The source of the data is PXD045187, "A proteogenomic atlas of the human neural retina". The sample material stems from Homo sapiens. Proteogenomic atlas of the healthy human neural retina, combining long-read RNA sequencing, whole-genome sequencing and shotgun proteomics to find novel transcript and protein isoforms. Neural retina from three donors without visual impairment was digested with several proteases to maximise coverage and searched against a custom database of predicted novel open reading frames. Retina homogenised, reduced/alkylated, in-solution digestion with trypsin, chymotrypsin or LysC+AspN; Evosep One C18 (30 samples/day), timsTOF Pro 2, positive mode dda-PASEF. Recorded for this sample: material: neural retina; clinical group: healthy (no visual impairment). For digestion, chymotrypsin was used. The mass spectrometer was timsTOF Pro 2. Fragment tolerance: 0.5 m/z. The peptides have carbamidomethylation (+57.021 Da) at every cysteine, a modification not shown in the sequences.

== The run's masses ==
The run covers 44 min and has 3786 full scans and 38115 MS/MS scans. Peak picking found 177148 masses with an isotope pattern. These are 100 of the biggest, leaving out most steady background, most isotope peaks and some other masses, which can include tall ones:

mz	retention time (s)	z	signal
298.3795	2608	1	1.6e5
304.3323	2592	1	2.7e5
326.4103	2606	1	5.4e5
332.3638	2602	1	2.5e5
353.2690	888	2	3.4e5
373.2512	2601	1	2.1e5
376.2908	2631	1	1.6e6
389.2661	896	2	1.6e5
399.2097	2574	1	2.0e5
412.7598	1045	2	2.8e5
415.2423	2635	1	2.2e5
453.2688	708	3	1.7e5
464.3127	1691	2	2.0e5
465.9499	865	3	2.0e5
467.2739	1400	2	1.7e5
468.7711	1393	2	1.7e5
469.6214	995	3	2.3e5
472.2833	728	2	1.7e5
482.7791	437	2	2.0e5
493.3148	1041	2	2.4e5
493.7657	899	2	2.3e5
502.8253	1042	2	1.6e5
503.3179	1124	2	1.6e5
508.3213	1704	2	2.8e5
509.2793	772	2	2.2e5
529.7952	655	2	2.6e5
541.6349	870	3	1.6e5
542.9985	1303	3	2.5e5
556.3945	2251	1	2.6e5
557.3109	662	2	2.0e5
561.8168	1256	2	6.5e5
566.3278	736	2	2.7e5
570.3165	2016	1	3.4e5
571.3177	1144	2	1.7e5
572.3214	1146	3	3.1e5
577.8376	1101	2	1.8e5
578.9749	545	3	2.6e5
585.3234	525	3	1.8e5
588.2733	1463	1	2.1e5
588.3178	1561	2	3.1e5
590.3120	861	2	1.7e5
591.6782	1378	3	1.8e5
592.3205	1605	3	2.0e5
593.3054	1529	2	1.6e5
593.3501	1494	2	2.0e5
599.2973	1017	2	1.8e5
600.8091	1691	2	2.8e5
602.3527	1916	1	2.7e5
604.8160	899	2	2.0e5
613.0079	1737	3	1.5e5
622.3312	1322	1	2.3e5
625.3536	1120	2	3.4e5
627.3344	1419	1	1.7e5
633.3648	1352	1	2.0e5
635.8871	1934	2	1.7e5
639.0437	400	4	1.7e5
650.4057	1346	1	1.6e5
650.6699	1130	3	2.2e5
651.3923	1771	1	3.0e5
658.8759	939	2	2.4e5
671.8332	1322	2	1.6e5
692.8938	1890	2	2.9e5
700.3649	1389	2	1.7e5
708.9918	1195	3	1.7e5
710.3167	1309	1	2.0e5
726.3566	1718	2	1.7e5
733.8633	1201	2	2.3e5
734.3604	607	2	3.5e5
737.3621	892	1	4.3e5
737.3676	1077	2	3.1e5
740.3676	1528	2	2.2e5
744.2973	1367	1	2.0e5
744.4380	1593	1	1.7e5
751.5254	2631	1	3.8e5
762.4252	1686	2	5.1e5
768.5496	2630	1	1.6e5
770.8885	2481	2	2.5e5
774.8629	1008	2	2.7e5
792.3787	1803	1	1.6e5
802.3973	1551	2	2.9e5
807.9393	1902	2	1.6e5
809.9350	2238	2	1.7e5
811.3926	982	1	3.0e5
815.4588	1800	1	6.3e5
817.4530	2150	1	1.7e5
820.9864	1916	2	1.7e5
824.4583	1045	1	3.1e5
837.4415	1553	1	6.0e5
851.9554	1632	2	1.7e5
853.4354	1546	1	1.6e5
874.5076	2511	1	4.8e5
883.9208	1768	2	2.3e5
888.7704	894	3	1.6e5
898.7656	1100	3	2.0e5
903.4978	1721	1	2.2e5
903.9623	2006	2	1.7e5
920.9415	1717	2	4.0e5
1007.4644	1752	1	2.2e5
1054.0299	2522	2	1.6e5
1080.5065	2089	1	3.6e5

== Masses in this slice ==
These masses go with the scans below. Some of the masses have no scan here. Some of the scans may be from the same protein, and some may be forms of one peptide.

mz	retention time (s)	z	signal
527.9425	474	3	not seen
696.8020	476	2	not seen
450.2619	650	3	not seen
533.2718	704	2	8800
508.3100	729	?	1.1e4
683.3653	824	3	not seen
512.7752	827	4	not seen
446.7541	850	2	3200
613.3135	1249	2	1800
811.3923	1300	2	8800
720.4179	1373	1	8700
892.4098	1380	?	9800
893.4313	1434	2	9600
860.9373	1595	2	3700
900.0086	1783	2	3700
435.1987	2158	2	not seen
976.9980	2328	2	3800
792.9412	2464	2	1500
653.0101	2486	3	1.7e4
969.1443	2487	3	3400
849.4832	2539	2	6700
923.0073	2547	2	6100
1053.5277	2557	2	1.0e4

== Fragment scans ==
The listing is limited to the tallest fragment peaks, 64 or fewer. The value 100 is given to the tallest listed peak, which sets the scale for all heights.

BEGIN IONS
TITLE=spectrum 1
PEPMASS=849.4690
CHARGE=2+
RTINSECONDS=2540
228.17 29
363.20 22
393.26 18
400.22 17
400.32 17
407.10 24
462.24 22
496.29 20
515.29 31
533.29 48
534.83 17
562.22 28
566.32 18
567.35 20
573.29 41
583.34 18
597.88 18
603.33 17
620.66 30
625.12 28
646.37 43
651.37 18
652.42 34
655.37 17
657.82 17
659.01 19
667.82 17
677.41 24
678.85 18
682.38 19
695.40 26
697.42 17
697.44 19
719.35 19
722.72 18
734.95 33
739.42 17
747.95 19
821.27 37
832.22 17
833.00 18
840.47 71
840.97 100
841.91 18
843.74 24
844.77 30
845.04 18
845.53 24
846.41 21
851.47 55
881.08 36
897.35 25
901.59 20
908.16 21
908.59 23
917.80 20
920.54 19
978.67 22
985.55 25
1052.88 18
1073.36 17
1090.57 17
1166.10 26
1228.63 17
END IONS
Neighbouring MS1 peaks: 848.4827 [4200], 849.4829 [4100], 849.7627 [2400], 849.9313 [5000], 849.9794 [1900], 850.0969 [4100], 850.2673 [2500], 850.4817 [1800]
Peak assignments: 363.20 is y3 | 515.29 is y5-H2O | 533.29 is y5 | 566.32 is b6-NH3 | 583.34 is b6 | 646.37 is y6 | 840.47 is p-H2O 2+
Best match: LLNNGAKMPILGLGTW
Estimated confidence: good, 85%
Protein: Aldo-keto reductase family 1 member B1 (AKR1B1, P15121)

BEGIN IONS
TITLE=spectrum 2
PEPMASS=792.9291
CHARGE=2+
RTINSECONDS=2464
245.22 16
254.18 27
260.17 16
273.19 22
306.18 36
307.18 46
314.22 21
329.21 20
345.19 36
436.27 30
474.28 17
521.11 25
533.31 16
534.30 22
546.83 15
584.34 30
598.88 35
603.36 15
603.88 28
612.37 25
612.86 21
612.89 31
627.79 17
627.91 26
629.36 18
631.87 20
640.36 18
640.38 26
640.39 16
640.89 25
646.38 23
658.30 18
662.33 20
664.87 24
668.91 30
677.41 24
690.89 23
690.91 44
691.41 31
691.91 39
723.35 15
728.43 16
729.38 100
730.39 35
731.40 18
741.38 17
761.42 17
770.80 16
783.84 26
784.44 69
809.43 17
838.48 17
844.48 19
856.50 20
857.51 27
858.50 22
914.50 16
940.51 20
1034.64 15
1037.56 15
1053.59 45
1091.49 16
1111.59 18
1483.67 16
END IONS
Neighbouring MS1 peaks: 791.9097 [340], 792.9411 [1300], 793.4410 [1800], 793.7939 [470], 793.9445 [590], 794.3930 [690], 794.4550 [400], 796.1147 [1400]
Peak assignments: 306.18 is y2 | 314.22 is a3 | 345.19 is y3-H2O | 533.31 is y5 | 646.38 is y6 | 690.91 is b14 2+ | 729.38 is b7 | 730.39 is b7 isotope | 741.38 is y7-H2O | 783.84 is p-H2O 2+ | 809.43 is b8-NH3 | 838.48 is y8-H2O | 856.50 is y8 | 1034.64 is b10-H2O | 1091.49 is b11-H2O
Best match: LNNGAKMPILGLGTW
Estimated confidence: good, 90%
Protein: Aldo-keto reductase family 1 member B1 (AKR1B1, P15121)

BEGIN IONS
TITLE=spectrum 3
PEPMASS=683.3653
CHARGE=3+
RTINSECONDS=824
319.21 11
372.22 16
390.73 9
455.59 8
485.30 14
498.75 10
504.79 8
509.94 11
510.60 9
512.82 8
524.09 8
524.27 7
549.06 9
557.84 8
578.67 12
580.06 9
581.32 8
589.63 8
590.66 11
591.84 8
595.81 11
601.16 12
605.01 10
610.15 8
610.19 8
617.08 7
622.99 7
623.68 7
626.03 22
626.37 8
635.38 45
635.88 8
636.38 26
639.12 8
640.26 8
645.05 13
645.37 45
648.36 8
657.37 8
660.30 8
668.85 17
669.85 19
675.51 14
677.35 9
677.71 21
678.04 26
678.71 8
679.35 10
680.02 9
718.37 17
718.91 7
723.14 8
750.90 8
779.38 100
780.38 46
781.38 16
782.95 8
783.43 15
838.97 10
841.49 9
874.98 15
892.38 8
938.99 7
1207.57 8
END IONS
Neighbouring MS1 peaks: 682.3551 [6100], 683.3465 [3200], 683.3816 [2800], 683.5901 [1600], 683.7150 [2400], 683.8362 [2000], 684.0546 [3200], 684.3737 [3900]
Peak assignments: 319.21 is y3 | 372.22 is b4 | 485.30 is b5 or b9 2+ | 504.79 is y9 2+ | 626.37 is y17 3+ or b12-H2O 2+ | 635.38 is b12 2+ | 645.37 is y18 3+ | 668.85 is y12 2+ | 677.71 is p-H2O 3+ | 718.37 is y13 2+ or b14-H2O 2+ | 779.38 is y7 | 780.38 is y7 isotope | 838.97 is y15 2+ | 841.49 is b8 | 1207.57 is y11
Best match: DGKAIKVEQATKPSFESGR
Estimated confidence: firm, 99%
Protein: RNA-binding motif protein, X chromosome (RBMX, P38159)

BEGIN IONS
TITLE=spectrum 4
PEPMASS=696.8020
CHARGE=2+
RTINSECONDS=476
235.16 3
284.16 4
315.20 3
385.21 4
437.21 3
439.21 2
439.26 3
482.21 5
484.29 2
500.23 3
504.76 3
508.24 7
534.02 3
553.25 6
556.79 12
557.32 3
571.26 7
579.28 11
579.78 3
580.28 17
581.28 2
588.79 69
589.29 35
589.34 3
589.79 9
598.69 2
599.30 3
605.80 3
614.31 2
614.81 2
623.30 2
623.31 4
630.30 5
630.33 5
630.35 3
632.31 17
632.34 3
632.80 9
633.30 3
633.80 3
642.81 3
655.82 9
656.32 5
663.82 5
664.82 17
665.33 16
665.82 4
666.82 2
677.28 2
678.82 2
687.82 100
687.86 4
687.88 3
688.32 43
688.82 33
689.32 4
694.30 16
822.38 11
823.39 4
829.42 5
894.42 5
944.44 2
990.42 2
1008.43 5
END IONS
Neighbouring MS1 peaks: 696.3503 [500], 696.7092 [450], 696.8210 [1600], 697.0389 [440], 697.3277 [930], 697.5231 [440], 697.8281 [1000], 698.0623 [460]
Peak assignments: 385.21 is b4 | 437.21 is y3 | 482.21 is b5-H2O | 500.23 is b5 | 504.76 is y9 2+ | 508.24 is y4 | 553.25 is b6-H2O | 556.79 is b11 2+ | 571.26 is b6 | 579.28 is y5 | 588.79 is y11 2+ | 632.31 is y12 2+ | 677.28 is y6-NH3 | 687.82 is p-H2O 2+ | 694.30 is y6 | 822.38 is y7 | 823.39 is y7 isotope | 990.42 is y9-H2O | 1008.43 is y9
Best match: ESPADAKDAARDM(ox)
Estimated confidence: firm, 99%
Protein: RNA-binding motif protein, X chromosome (RBMX, P38159) (or a close relative)

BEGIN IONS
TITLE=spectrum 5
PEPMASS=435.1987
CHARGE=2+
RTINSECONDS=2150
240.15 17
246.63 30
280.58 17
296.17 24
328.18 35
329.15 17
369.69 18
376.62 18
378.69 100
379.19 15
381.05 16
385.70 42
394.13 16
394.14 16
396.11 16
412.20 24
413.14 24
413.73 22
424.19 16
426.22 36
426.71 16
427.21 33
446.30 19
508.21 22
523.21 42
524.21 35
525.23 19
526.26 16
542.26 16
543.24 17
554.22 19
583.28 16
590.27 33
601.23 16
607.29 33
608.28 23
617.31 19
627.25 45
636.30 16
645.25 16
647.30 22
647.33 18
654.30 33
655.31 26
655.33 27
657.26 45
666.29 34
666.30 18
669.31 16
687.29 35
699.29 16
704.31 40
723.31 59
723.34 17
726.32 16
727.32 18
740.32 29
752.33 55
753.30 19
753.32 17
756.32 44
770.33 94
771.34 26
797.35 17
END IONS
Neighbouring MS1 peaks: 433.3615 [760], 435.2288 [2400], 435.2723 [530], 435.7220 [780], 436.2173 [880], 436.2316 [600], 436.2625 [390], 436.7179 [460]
Peak assignments: none made
Best match: unassigned

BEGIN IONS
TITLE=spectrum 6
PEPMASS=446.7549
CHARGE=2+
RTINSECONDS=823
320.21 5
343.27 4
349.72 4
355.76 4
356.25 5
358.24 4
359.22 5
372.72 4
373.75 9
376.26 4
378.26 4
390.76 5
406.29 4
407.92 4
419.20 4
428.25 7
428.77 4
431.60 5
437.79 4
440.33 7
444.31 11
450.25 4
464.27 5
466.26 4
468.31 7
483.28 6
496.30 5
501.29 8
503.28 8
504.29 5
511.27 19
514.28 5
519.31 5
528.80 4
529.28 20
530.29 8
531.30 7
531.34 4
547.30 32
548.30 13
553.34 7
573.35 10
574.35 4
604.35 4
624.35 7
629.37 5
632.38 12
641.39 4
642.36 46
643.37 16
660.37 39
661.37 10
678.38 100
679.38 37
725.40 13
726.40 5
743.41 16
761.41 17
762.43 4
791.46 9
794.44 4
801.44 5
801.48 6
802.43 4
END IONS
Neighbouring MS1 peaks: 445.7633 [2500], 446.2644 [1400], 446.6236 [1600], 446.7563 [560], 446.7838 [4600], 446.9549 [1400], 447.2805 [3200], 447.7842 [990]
Peak assignments: 320.21 is y3 | 343.27 is b3 | 444.31 is b4 | 573.35 is b5 | 574.35 is b5 isotope | 632.38 is a6 | 642.36 is b6-H2O | 660.37 is b6 | 678.38 is y6 | 679.38 is y6 isotope | 743.41 is b7-H2O | 761.41 is b7 | 762.43 is b7 isotope | 791.46 is y7
Best match: TIKTESTL
Estimated confidence: good, 90%
Protein: Fatty acid-binding protein 5 (FABP5, Q01469) (or a close relative)

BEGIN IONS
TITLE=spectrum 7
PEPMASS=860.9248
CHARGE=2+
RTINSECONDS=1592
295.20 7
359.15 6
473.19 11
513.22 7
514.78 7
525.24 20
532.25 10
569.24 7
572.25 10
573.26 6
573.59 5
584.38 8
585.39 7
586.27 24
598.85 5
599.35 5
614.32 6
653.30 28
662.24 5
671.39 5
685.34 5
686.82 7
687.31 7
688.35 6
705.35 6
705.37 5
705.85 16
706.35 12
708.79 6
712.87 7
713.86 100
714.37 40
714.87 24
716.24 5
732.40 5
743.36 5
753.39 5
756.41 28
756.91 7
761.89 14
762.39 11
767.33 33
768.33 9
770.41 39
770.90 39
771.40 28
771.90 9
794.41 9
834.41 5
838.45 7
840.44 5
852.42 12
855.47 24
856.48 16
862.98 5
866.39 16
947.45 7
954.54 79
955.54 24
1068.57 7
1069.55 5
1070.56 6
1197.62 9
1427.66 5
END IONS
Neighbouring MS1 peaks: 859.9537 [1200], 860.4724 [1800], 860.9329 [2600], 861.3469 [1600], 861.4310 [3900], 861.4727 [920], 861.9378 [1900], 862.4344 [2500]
Peak assignments: 295.20 is y2 | 525.24 is y4 | 584.38 is b5 | 598.85 is b11 2+ | 653.30 is y5 | 713.86 is b13 2+ | 756.41 is b7 | 767.33 is y6 | 768.33 is y6 isotope | 770.41 is b14 2+ | 838.45 is b8-NH3 | 855.47 is b8 | 856.48 is b8 isotope | 866.39 is y7 | 947.45 is y8-H2O | 954.54 is b9 | 955.54 is b9 isotope | 1068.57 is b10 | 1069.55 is b10 isotope
Best match: INISRGDVVNQDDLY
Estimated confidence: firm, 99%
Protein: Glyoxylate reductase/hydroxypyruvate reductase (GRHPR, Q9UBQ7)

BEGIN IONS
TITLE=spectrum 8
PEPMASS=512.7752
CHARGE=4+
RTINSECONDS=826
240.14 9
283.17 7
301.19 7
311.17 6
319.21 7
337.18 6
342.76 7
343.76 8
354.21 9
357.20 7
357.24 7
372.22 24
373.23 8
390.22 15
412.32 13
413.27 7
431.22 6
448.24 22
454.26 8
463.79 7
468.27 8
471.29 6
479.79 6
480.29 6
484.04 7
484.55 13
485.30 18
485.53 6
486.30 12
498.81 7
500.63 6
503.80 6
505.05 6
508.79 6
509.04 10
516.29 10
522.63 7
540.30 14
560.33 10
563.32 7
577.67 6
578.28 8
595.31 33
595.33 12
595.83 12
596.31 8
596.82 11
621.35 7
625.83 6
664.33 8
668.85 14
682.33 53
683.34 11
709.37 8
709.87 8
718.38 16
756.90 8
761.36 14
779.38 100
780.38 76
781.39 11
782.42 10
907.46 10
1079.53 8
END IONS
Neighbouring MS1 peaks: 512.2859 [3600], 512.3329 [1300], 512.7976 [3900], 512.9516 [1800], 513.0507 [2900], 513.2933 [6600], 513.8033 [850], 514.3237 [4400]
Same neutral mass as scan 3, at another charge and at about the same time. Recurring here: scan 3's b4, y3, y7 and y12 2+.
Peak assignments: 283.17 is b3-H2O | 319.21 is y3 | 354.21 is b4-H2O | 372.22 is b4 | 373.23 is b4 isotope | 390.22 is y7 2+ | 431.22 is y4-NH3 | 448.24 is y4 | 454.26 is y8 2+ | 468.27 is b5-NH3 | 485.30 is b5 or b9 2+ | 540.30 is y10 2+ | 578.28 is y5-NH3 | 595.31 is y5 | 664.33 is y6-H2O | 668.85 is y12 2+ | 682.33 is y6 | 683.34 is y6 isotope | 709.37 is y13-H2O 2+ | 718.38 is y13 2+ or b14-H2O 2+ | 761.36 is y7-H2O | 779.38 is y7 | 907.46 is y8 | 1079.53 is y10
Best match: DGKAIKVEQATKPSFESGR
Estimated confidence: firm, 99%
Protein: RNA-binding motif protein, X chromosome (RBMX, P38159)

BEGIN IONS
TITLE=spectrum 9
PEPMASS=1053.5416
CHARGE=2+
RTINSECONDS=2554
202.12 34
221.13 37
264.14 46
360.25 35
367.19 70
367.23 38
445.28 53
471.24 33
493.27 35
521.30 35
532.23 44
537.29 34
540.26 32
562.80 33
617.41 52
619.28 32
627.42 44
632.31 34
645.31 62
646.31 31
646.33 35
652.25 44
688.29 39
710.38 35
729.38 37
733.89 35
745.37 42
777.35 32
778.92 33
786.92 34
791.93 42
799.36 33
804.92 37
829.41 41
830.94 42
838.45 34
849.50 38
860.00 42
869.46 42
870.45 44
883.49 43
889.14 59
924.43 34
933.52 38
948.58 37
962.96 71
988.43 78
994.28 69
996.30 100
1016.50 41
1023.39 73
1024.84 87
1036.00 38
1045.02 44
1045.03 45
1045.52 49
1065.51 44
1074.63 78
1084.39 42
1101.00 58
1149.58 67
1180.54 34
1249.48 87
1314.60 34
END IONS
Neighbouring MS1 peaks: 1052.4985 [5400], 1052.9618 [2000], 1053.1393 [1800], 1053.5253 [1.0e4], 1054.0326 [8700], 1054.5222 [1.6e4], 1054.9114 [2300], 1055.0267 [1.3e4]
Peak assignments: 367.19 is y3 | 532.23 is b5 | 537.29 is y5 | 645.31 is b6 | 646.31 is b6 isotope | 849.50 is y8 | 948.58 is y9 | 988.43 is b9
Best match: AAMEELVDEGLVKAIGISNF
Estimated confidence: good, 90%
Protein: Aldo-keto reductase family 1 member B1 (AKR1B1, P15121)

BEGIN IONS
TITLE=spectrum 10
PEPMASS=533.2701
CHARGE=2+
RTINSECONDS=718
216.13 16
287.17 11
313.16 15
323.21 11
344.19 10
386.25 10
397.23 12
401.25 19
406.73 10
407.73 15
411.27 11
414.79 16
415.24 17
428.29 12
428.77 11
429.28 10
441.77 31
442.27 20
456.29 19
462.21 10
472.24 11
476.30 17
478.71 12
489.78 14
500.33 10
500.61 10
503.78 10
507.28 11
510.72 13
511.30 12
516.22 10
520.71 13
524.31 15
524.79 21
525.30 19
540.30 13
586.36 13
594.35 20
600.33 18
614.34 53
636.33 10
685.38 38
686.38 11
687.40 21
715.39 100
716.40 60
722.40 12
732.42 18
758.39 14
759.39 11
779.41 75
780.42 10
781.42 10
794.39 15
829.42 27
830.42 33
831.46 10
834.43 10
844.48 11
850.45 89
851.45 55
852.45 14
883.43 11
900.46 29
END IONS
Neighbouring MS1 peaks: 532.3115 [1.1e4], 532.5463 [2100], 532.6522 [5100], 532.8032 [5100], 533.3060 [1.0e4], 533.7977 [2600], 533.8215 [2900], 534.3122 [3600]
Peak assignments: 216.13 is b2 | 287.17 is b3 | 344.19 is b4 | 472.24 is b5 | 489.78 is y10 2+ | 524.31 is p-H2O 2+ | 594.35 is y6 | 600.33 is b6 | 722.40 is y7 | 758.39 is b8 | 779.41 is y8 | 780.42 is y8 isotope | 829.42 is b9 | 850.45 is y9 | 851.45 is y9 isotope | 883.43 is b10-NH3 | 900.46 is b10
Best match: SQAGQKASAAF
Estimated confidence: firm, 99%
Protein: Tumor protein D52 (TPD52, P55327)

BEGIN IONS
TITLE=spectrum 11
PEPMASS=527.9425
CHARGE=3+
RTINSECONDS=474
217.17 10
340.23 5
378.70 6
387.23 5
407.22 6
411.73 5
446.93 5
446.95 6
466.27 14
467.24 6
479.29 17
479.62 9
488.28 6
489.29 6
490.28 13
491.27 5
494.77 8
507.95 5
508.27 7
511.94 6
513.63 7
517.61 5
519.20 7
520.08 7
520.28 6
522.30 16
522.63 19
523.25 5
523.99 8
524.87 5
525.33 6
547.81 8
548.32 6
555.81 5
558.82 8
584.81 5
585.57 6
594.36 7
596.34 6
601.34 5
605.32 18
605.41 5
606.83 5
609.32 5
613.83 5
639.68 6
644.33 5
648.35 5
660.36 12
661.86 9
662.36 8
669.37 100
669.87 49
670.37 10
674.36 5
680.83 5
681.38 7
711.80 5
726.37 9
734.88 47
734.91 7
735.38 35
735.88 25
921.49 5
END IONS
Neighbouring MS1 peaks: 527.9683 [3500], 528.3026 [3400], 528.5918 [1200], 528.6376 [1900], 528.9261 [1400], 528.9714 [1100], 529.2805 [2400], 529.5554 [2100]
Peak assignments: 217.17 is a2 | 387.23 is b6 2+ | 466.27 is y4 | 467.24 is y4 isotope | 488.28 is b4 | 490.28 is y12 3+ | 494.77 is b8 2+ | 522.30 is p-H2O 3+ | 547.81 is y9 2+ | 558.82 is b9 2+ | 594.36 is y5 | 605.32 is y10 2+ | 644.33 is b5 | 660.36 is y11-H2O 2+ | 669.37 is y11 2+ | 734.88 is y12 2+
Best match: LMKDRETNKSRGF
Estimated confidence: firm, 99%
Protein: RNA-binding motif protein, X chromosome (RBMX, P38159) (or a close relative)

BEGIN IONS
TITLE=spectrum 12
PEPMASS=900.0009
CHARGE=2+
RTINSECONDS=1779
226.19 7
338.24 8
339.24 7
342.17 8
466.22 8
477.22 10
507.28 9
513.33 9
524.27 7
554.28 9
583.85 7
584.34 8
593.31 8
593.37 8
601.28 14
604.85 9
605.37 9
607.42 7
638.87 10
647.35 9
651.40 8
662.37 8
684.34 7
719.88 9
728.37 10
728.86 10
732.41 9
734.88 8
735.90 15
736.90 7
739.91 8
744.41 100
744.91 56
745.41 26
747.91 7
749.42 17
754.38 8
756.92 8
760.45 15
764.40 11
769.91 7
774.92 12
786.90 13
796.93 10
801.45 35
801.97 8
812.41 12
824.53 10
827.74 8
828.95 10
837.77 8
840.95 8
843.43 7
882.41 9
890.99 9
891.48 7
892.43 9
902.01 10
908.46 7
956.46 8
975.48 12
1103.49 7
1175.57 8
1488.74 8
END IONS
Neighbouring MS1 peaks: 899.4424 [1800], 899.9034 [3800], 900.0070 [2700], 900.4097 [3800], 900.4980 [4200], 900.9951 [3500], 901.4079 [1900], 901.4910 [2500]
Peak assignments: 593.37 is y5 | 607.42 is b6-NH3 | 732.41 is y6-NH3 | 744.41 is y13 2+ | 749.42 is y6 | 760.45 is b14 2+ | 824.53 is b8 | 890.99 is p-H2O 2+ | 975.48 is y8 | 1175.57 is y10
Best match: VVIPKSVTPERIAENF
Estimated confidence: good, 90%
Protein: Aldo-keto reductase family 1 member B1 (AKR1B1, P15121)

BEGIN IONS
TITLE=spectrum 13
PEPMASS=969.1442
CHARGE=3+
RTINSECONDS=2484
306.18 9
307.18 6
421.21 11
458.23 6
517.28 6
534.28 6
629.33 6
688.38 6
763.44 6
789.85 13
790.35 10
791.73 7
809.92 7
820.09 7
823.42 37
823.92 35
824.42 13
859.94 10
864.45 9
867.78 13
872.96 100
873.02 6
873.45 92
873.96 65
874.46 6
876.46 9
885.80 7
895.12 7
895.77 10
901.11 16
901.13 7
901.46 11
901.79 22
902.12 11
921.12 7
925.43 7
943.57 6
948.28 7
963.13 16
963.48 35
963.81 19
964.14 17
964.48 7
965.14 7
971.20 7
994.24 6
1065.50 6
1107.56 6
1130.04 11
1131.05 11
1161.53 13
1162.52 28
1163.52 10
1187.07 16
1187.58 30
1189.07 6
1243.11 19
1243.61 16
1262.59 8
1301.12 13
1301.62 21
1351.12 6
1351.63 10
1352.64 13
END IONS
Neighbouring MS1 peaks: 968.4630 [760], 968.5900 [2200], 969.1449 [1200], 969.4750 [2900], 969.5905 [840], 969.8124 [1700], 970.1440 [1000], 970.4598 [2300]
Peak assignments: 306.18 is y2 | 421.21 is y3 | 534.28 is y4 | 629.33 is y5-H2O | 688.38 is b12 2+ | 823.42 is b15 2+ | 867.78 is b24 3+ | 872.96 is b16 2+ | 901.46 is b25 3+ | 963.48 is p-H2O 3+ | 1130.04 is b21 2+ | 1161.53 is y10 | 1187.07 is b22 2+ | 1243.11 is b23 2+ | 1301.12 is b24 2+ | 1351.63 is b25 2+
Best match: KPGKEFFPLDESGNVVPSDTNILDTW
Estimated confidence: good, 90%
Protein: Aldo-keto reductase family 1 member B1 (AKR1B1, P15121)

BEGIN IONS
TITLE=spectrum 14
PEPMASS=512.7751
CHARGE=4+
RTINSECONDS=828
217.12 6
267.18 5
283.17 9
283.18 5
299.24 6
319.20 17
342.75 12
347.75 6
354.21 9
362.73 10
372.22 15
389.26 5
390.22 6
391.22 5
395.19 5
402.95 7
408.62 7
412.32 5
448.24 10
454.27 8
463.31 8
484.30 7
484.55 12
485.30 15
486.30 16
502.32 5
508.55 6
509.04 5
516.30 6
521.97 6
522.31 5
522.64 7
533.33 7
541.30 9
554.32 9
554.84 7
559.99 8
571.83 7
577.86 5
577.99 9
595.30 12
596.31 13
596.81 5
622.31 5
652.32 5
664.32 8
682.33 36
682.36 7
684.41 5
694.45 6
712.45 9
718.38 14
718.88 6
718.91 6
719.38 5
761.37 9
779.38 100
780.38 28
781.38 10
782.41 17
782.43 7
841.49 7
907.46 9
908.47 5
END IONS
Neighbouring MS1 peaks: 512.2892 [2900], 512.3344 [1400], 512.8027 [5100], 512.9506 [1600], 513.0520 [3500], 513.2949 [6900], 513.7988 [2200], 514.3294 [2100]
The same precursor as scan 8 and at about the same time. The peaks in common include that scan's y3, y4, y5, y6, y7, y7 2+, y8 and y8 2+.
Peak assignments: 283.17 is b3-H2O | 319.20 is y3 | 354.21 is b4-H2O | 372.22 is b4 | 390.22 is y7 2+ | 448.24 is y4 | 454.27 is y8 2+ | 485.30 is b5 or b9 2+ | 595.30 is y5 | 664.32 is y6-H2O | 682.33 is y6 | 694.45 is b7-H2O | 712.45 is b7 | 718.38 is y13 2+ or b14-H2O 2+ | 761.37 is y7-H2O | 779.38 is y7 | 780.38 is y7 isotope | 782.41 is y14 2+ | 841.49 is b8 | 907.46 is y8 | 908.47 is y8 isotope
Best match: DGKAIKVEQATKPSFESGR
Estimated confidence: firm, 99%
Protein: RNA-binding motif protein, X chromosome (RBMX, P38159)

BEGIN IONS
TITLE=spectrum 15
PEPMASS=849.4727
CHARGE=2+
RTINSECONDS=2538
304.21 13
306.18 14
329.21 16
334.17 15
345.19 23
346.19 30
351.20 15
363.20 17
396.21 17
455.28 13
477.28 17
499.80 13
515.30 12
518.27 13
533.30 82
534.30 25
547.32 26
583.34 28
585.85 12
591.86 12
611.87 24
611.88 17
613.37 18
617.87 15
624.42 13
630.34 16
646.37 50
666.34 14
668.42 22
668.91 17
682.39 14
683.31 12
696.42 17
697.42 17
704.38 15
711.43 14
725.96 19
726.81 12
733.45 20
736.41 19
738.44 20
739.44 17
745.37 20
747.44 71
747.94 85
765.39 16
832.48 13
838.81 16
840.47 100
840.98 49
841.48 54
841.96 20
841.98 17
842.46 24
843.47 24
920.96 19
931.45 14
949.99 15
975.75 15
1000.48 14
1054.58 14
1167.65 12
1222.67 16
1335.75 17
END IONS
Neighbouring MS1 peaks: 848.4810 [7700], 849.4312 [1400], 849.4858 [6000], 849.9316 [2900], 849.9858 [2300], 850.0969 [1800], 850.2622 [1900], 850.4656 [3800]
The same precursor as scan 1 and at about the same time. Recurring here: that scan's b6, y3, y5 and y6.
Peak assignments: 306.18 is y2 | 345.19 is y3-H2O | 363.20 is y3 | 455.28 is b4 | 515.30 is y5-H2O | 533.30 is y5 | 534.30 is y5 isotope | 583.34 is b6 | 646.37 is y6 | 711.43 is b7 | 736.41 is y14 2+ | 747.44 is b15 2+ | 840.47 is p-H2O 2+ | 1222.67 is b12 | 1335.75 is b13
Best match: LLNNGAKMPILGLGTW
Estimated confidence: firm, 99%
Protein: Aldo-keto reductase family 1 member B1 (AKR1B1, P15121)

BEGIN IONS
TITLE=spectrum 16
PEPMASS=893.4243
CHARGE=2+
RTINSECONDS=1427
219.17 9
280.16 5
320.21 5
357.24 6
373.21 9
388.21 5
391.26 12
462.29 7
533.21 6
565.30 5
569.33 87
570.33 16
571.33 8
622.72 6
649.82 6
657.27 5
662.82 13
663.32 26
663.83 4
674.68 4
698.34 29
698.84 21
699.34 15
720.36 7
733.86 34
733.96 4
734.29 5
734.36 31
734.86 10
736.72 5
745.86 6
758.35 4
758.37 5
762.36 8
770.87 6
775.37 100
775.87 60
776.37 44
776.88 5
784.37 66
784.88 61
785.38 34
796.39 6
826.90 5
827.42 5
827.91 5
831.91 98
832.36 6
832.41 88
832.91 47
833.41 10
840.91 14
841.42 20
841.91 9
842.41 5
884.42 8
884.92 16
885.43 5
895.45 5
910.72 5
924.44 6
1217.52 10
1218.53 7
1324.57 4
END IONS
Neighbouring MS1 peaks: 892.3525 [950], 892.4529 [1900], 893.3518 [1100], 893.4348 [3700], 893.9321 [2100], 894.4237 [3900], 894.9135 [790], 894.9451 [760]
Peak assignments: 219.17 is y2 | 320.21 is y3 | 373.21 is b3 | 391.26 is y4 | 462.29 is y5 | 569.33 is b5 | 570.33 is b5 isotope | 662.82 is b12 2+ | 698.34 is b13 2+ | 733.86 is b14 2+ | 784.37 is b15 2+ | 840.91 is b16 2+ | 884.42 is p-H2O 2+ | 924.44 is b8 | 1217.52 is y12 | 1218.53 is y12 isotope | 1324.57 is b12
Best match: RTDPVPEEGEDVAATIS
Estimated confidence: firm, 99%
Protein: Tumor protein D52 (TPD52, P55327)

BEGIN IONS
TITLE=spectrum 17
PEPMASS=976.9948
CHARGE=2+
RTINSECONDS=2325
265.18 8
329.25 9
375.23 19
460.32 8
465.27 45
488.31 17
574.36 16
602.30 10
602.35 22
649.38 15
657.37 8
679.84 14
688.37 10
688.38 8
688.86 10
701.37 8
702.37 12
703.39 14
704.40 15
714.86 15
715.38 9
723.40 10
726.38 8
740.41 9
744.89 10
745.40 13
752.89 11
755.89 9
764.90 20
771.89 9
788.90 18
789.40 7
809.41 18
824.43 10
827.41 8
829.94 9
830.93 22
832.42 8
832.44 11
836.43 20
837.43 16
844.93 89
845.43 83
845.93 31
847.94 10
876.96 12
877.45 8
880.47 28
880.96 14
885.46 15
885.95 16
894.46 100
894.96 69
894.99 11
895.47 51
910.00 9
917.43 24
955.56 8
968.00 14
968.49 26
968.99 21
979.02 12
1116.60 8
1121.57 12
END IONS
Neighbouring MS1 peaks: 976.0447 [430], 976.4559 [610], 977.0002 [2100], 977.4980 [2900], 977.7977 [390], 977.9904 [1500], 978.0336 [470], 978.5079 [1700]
Peak assignments: 265.18 is y2 | 375.23 is b4 | 460.32 is a5 | 465.27 is y4 | 488.31 is b5 | 574.36 is a6 | 602.35 is b6 | 649.38 is y6 | 703.39 is b7 | 832.44 is b8 | 844.93 is b16 2+ | 894.46 is b17 2+ or y17-H2O 2+ | 968.00 is p-H2O 2+ | 1121.57 is y10
Best match: FIGGLNTETNEKALEAVF
Estimated confidence: firm, 99%
Protein: RNA-binding motif protein, X chromosome (RBMX, P38159)

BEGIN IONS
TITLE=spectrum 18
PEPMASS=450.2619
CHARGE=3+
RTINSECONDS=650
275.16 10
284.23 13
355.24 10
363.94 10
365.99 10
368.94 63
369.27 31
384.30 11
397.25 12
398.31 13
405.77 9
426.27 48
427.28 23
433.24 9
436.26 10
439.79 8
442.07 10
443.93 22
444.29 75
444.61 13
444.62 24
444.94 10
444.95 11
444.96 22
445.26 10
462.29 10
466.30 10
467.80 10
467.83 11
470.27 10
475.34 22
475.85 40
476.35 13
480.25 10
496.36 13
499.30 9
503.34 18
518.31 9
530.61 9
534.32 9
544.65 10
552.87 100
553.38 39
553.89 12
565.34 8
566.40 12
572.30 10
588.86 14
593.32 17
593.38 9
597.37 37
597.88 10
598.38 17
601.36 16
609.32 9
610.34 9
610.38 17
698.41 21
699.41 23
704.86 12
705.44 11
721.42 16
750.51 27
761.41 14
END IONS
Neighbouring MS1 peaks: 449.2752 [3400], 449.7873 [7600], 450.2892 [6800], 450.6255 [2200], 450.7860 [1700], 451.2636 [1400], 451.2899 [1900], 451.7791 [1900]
Peak assignments: 284.23 is y2 | 355.24 is y3 | 368.94 is y10 3+ | 405.77 is b7 2+ | 426.27 is y4 | 444.29 is p-H2O 3+ | 462.29 is b8 2+ | 552.87 is y10 2+ | 597.37 is b11 2+ | 610.38 is y6 or y11 2+
Best match: EDPRIKAIAAKH
Estimated confidence: firm, 99%
Protein: Aldo-keto reductase family 1 member B1 (AKR1B1, P15121)

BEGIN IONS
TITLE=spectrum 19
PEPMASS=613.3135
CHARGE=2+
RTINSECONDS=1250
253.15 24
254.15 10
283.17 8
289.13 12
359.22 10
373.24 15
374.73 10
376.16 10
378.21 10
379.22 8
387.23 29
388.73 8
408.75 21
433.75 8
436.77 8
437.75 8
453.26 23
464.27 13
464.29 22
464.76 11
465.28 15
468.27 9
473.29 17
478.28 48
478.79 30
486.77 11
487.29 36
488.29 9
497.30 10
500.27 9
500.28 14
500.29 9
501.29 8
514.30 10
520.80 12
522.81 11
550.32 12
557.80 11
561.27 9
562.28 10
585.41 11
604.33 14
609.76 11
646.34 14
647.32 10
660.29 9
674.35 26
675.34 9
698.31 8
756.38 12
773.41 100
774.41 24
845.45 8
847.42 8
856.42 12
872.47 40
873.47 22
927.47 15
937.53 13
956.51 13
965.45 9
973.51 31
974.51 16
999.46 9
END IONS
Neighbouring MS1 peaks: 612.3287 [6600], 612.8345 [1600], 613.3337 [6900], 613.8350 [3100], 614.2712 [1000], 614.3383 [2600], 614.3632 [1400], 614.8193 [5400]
Peak assignments: 253.15 is y2 | 289.13 is b2 | 376.16 is b3 | 436.77 is b8 2+ | 453.26 is y4 | 478.28 is b9-H2O 2+ | 487.29 is b9 2+ or b4-NH3 | 561.27 is b5 | 604.33 is p-H2O 2+ | 674.35 is b6 | 675.34 is b6 isotope | 756.38 is b7-NH3 | 773.41 is b7 | 774.41 is b7 isotope | 872.47 is b8 | 873.47 is b8 isotope | 937.53 is y9 | 956.51 is b9-NH3 | 973.51 is b9 | 974.51 is b9 isotope
Best match: CQSKGIVVTAY
Estimated confidence: firm, 99%
Protein: Aldo-keto reductase family 1 member B1 (AKR1B1, P15121)

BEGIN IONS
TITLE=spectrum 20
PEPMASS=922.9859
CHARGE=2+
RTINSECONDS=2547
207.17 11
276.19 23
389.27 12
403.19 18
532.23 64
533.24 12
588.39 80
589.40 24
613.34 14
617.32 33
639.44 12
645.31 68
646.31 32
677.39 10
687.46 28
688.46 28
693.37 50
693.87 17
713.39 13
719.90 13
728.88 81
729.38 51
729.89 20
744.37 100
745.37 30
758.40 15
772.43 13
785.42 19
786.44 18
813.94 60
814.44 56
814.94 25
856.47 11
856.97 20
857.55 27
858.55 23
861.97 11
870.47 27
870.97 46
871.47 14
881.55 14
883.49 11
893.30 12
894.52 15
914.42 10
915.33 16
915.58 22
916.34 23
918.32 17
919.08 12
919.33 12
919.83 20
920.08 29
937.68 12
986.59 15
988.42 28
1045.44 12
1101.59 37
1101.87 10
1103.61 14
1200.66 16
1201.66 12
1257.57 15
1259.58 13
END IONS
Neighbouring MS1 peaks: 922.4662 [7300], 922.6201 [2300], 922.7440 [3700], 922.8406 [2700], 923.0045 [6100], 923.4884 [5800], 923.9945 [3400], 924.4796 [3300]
Relative to scan 9, the neutral mass is about 261.11 Da lighter. Recurring here: scan 9's b5, b6 and b9. Shifted by that mass: scan 9's y5 to 276.19 (y3 here), y8 to 588.39 (y6 here), y9 to 687.46 (y7 here).
Peak assignments: 276.19 is y3 | 389.27 is y4 | 403.19 is b4 | 532.23 is b5 | 533.24 is b5 isotope | 588.39 is y6 | 589.40 is y6 isotope | 617.32 is a6 | 645.31 is b6 | 646.31 is b6 isotope | 687.46 is y7 | 693.37 is b13 2+ | 728.88 is b14 2+ | 744.37 is b7 | 745.37 is b7 isotope | 813.94 is b16 2+ | 857.55 is y9 | 986.59 is y10 | 988.42 is b9 | 1045.44 is b10 | 1101.59 is y11 | 1200.66 is y12 | 1201.66 is y12 isotope | 1257.57 is b12
Best match: AAMEELVDEGLVKAIGIS
Estimated confidence: firm, 99%
Protein: Aldo-keto reductase family 1 member B1 (AKR1B1, P15121)

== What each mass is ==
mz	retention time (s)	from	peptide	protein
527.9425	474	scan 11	LMKDRETNKSRGF	RBMX (or a close relative)
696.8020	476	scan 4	ESPADAKDAARDM(ox)	RBMX (or a close relative)
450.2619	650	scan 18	EDPRIKAIAAKH	AKR1B1
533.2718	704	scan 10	SQAGQKASAAF	TPD52
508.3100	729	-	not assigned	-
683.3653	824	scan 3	DGKAIKVEQATKPSFESGR	RBMX
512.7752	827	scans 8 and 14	DGKAIKVEQATKPSFESGR	RBMX
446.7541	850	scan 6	TIKTESTL	FABP5 (or a close relative)
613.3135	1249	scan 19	CQSKGIVVTAY	AKR1B1
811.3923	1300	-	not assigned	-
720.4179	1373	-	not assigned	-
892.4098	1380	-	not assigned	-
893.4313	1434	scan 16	RTDPVPEEGEDVAATIS	TPD52
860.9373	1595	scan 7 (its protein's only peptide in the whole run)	INISRGDVVNQDDLY	GRHPR (rests on one peptide)
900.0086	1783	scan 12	VVIPKSVTPERIAENF	AKR1B1
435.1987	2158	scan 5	not assigned	-
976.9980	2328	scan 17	FIGGLNTETNEKALEAVF	RBMX
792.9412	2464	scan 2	LNNGAKMPILGLGTW	AKR1B1
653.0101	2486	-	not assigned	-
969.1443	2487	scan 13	KPGKEFFPLDESGNVVPSDTNILDTW	AKR1B1
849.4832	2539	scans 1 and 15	LLNNGAKMPILGLGTW	AKR1B1
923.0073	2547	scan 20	AAMEELVDEGLVKAIGIS	AKR1B1
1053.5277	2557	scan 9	AAMEELVDEGLVKAIGISNF	AKR1B1

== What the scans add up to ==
- Scans 1, 2, 9, 12, 13, 15, 18, 19 and 20: 8 peptides of Aldo-keto reductase family 1 member B1 (AKR1B1, P15121). These scans cover residues 6-21, 117-162, 200-210, 230-241 and 259-274 of its 316 residues.
- Scans 3, 4, 8, 11, 14 and 17: 4 peptides of RNA-binding motif protein, X chromosome (RBMX, P38159). These scans cover residues 11-28, 39-51, 57-69 and 75-93 of its 391 residues. 2 of the peptides could also come from a close relative.
- Scans 10 and 16: 2 peptides of Tumor protein D52 (TPD52, P55327). These scans cover residues 50-66 and 144-154 of its 224 residues.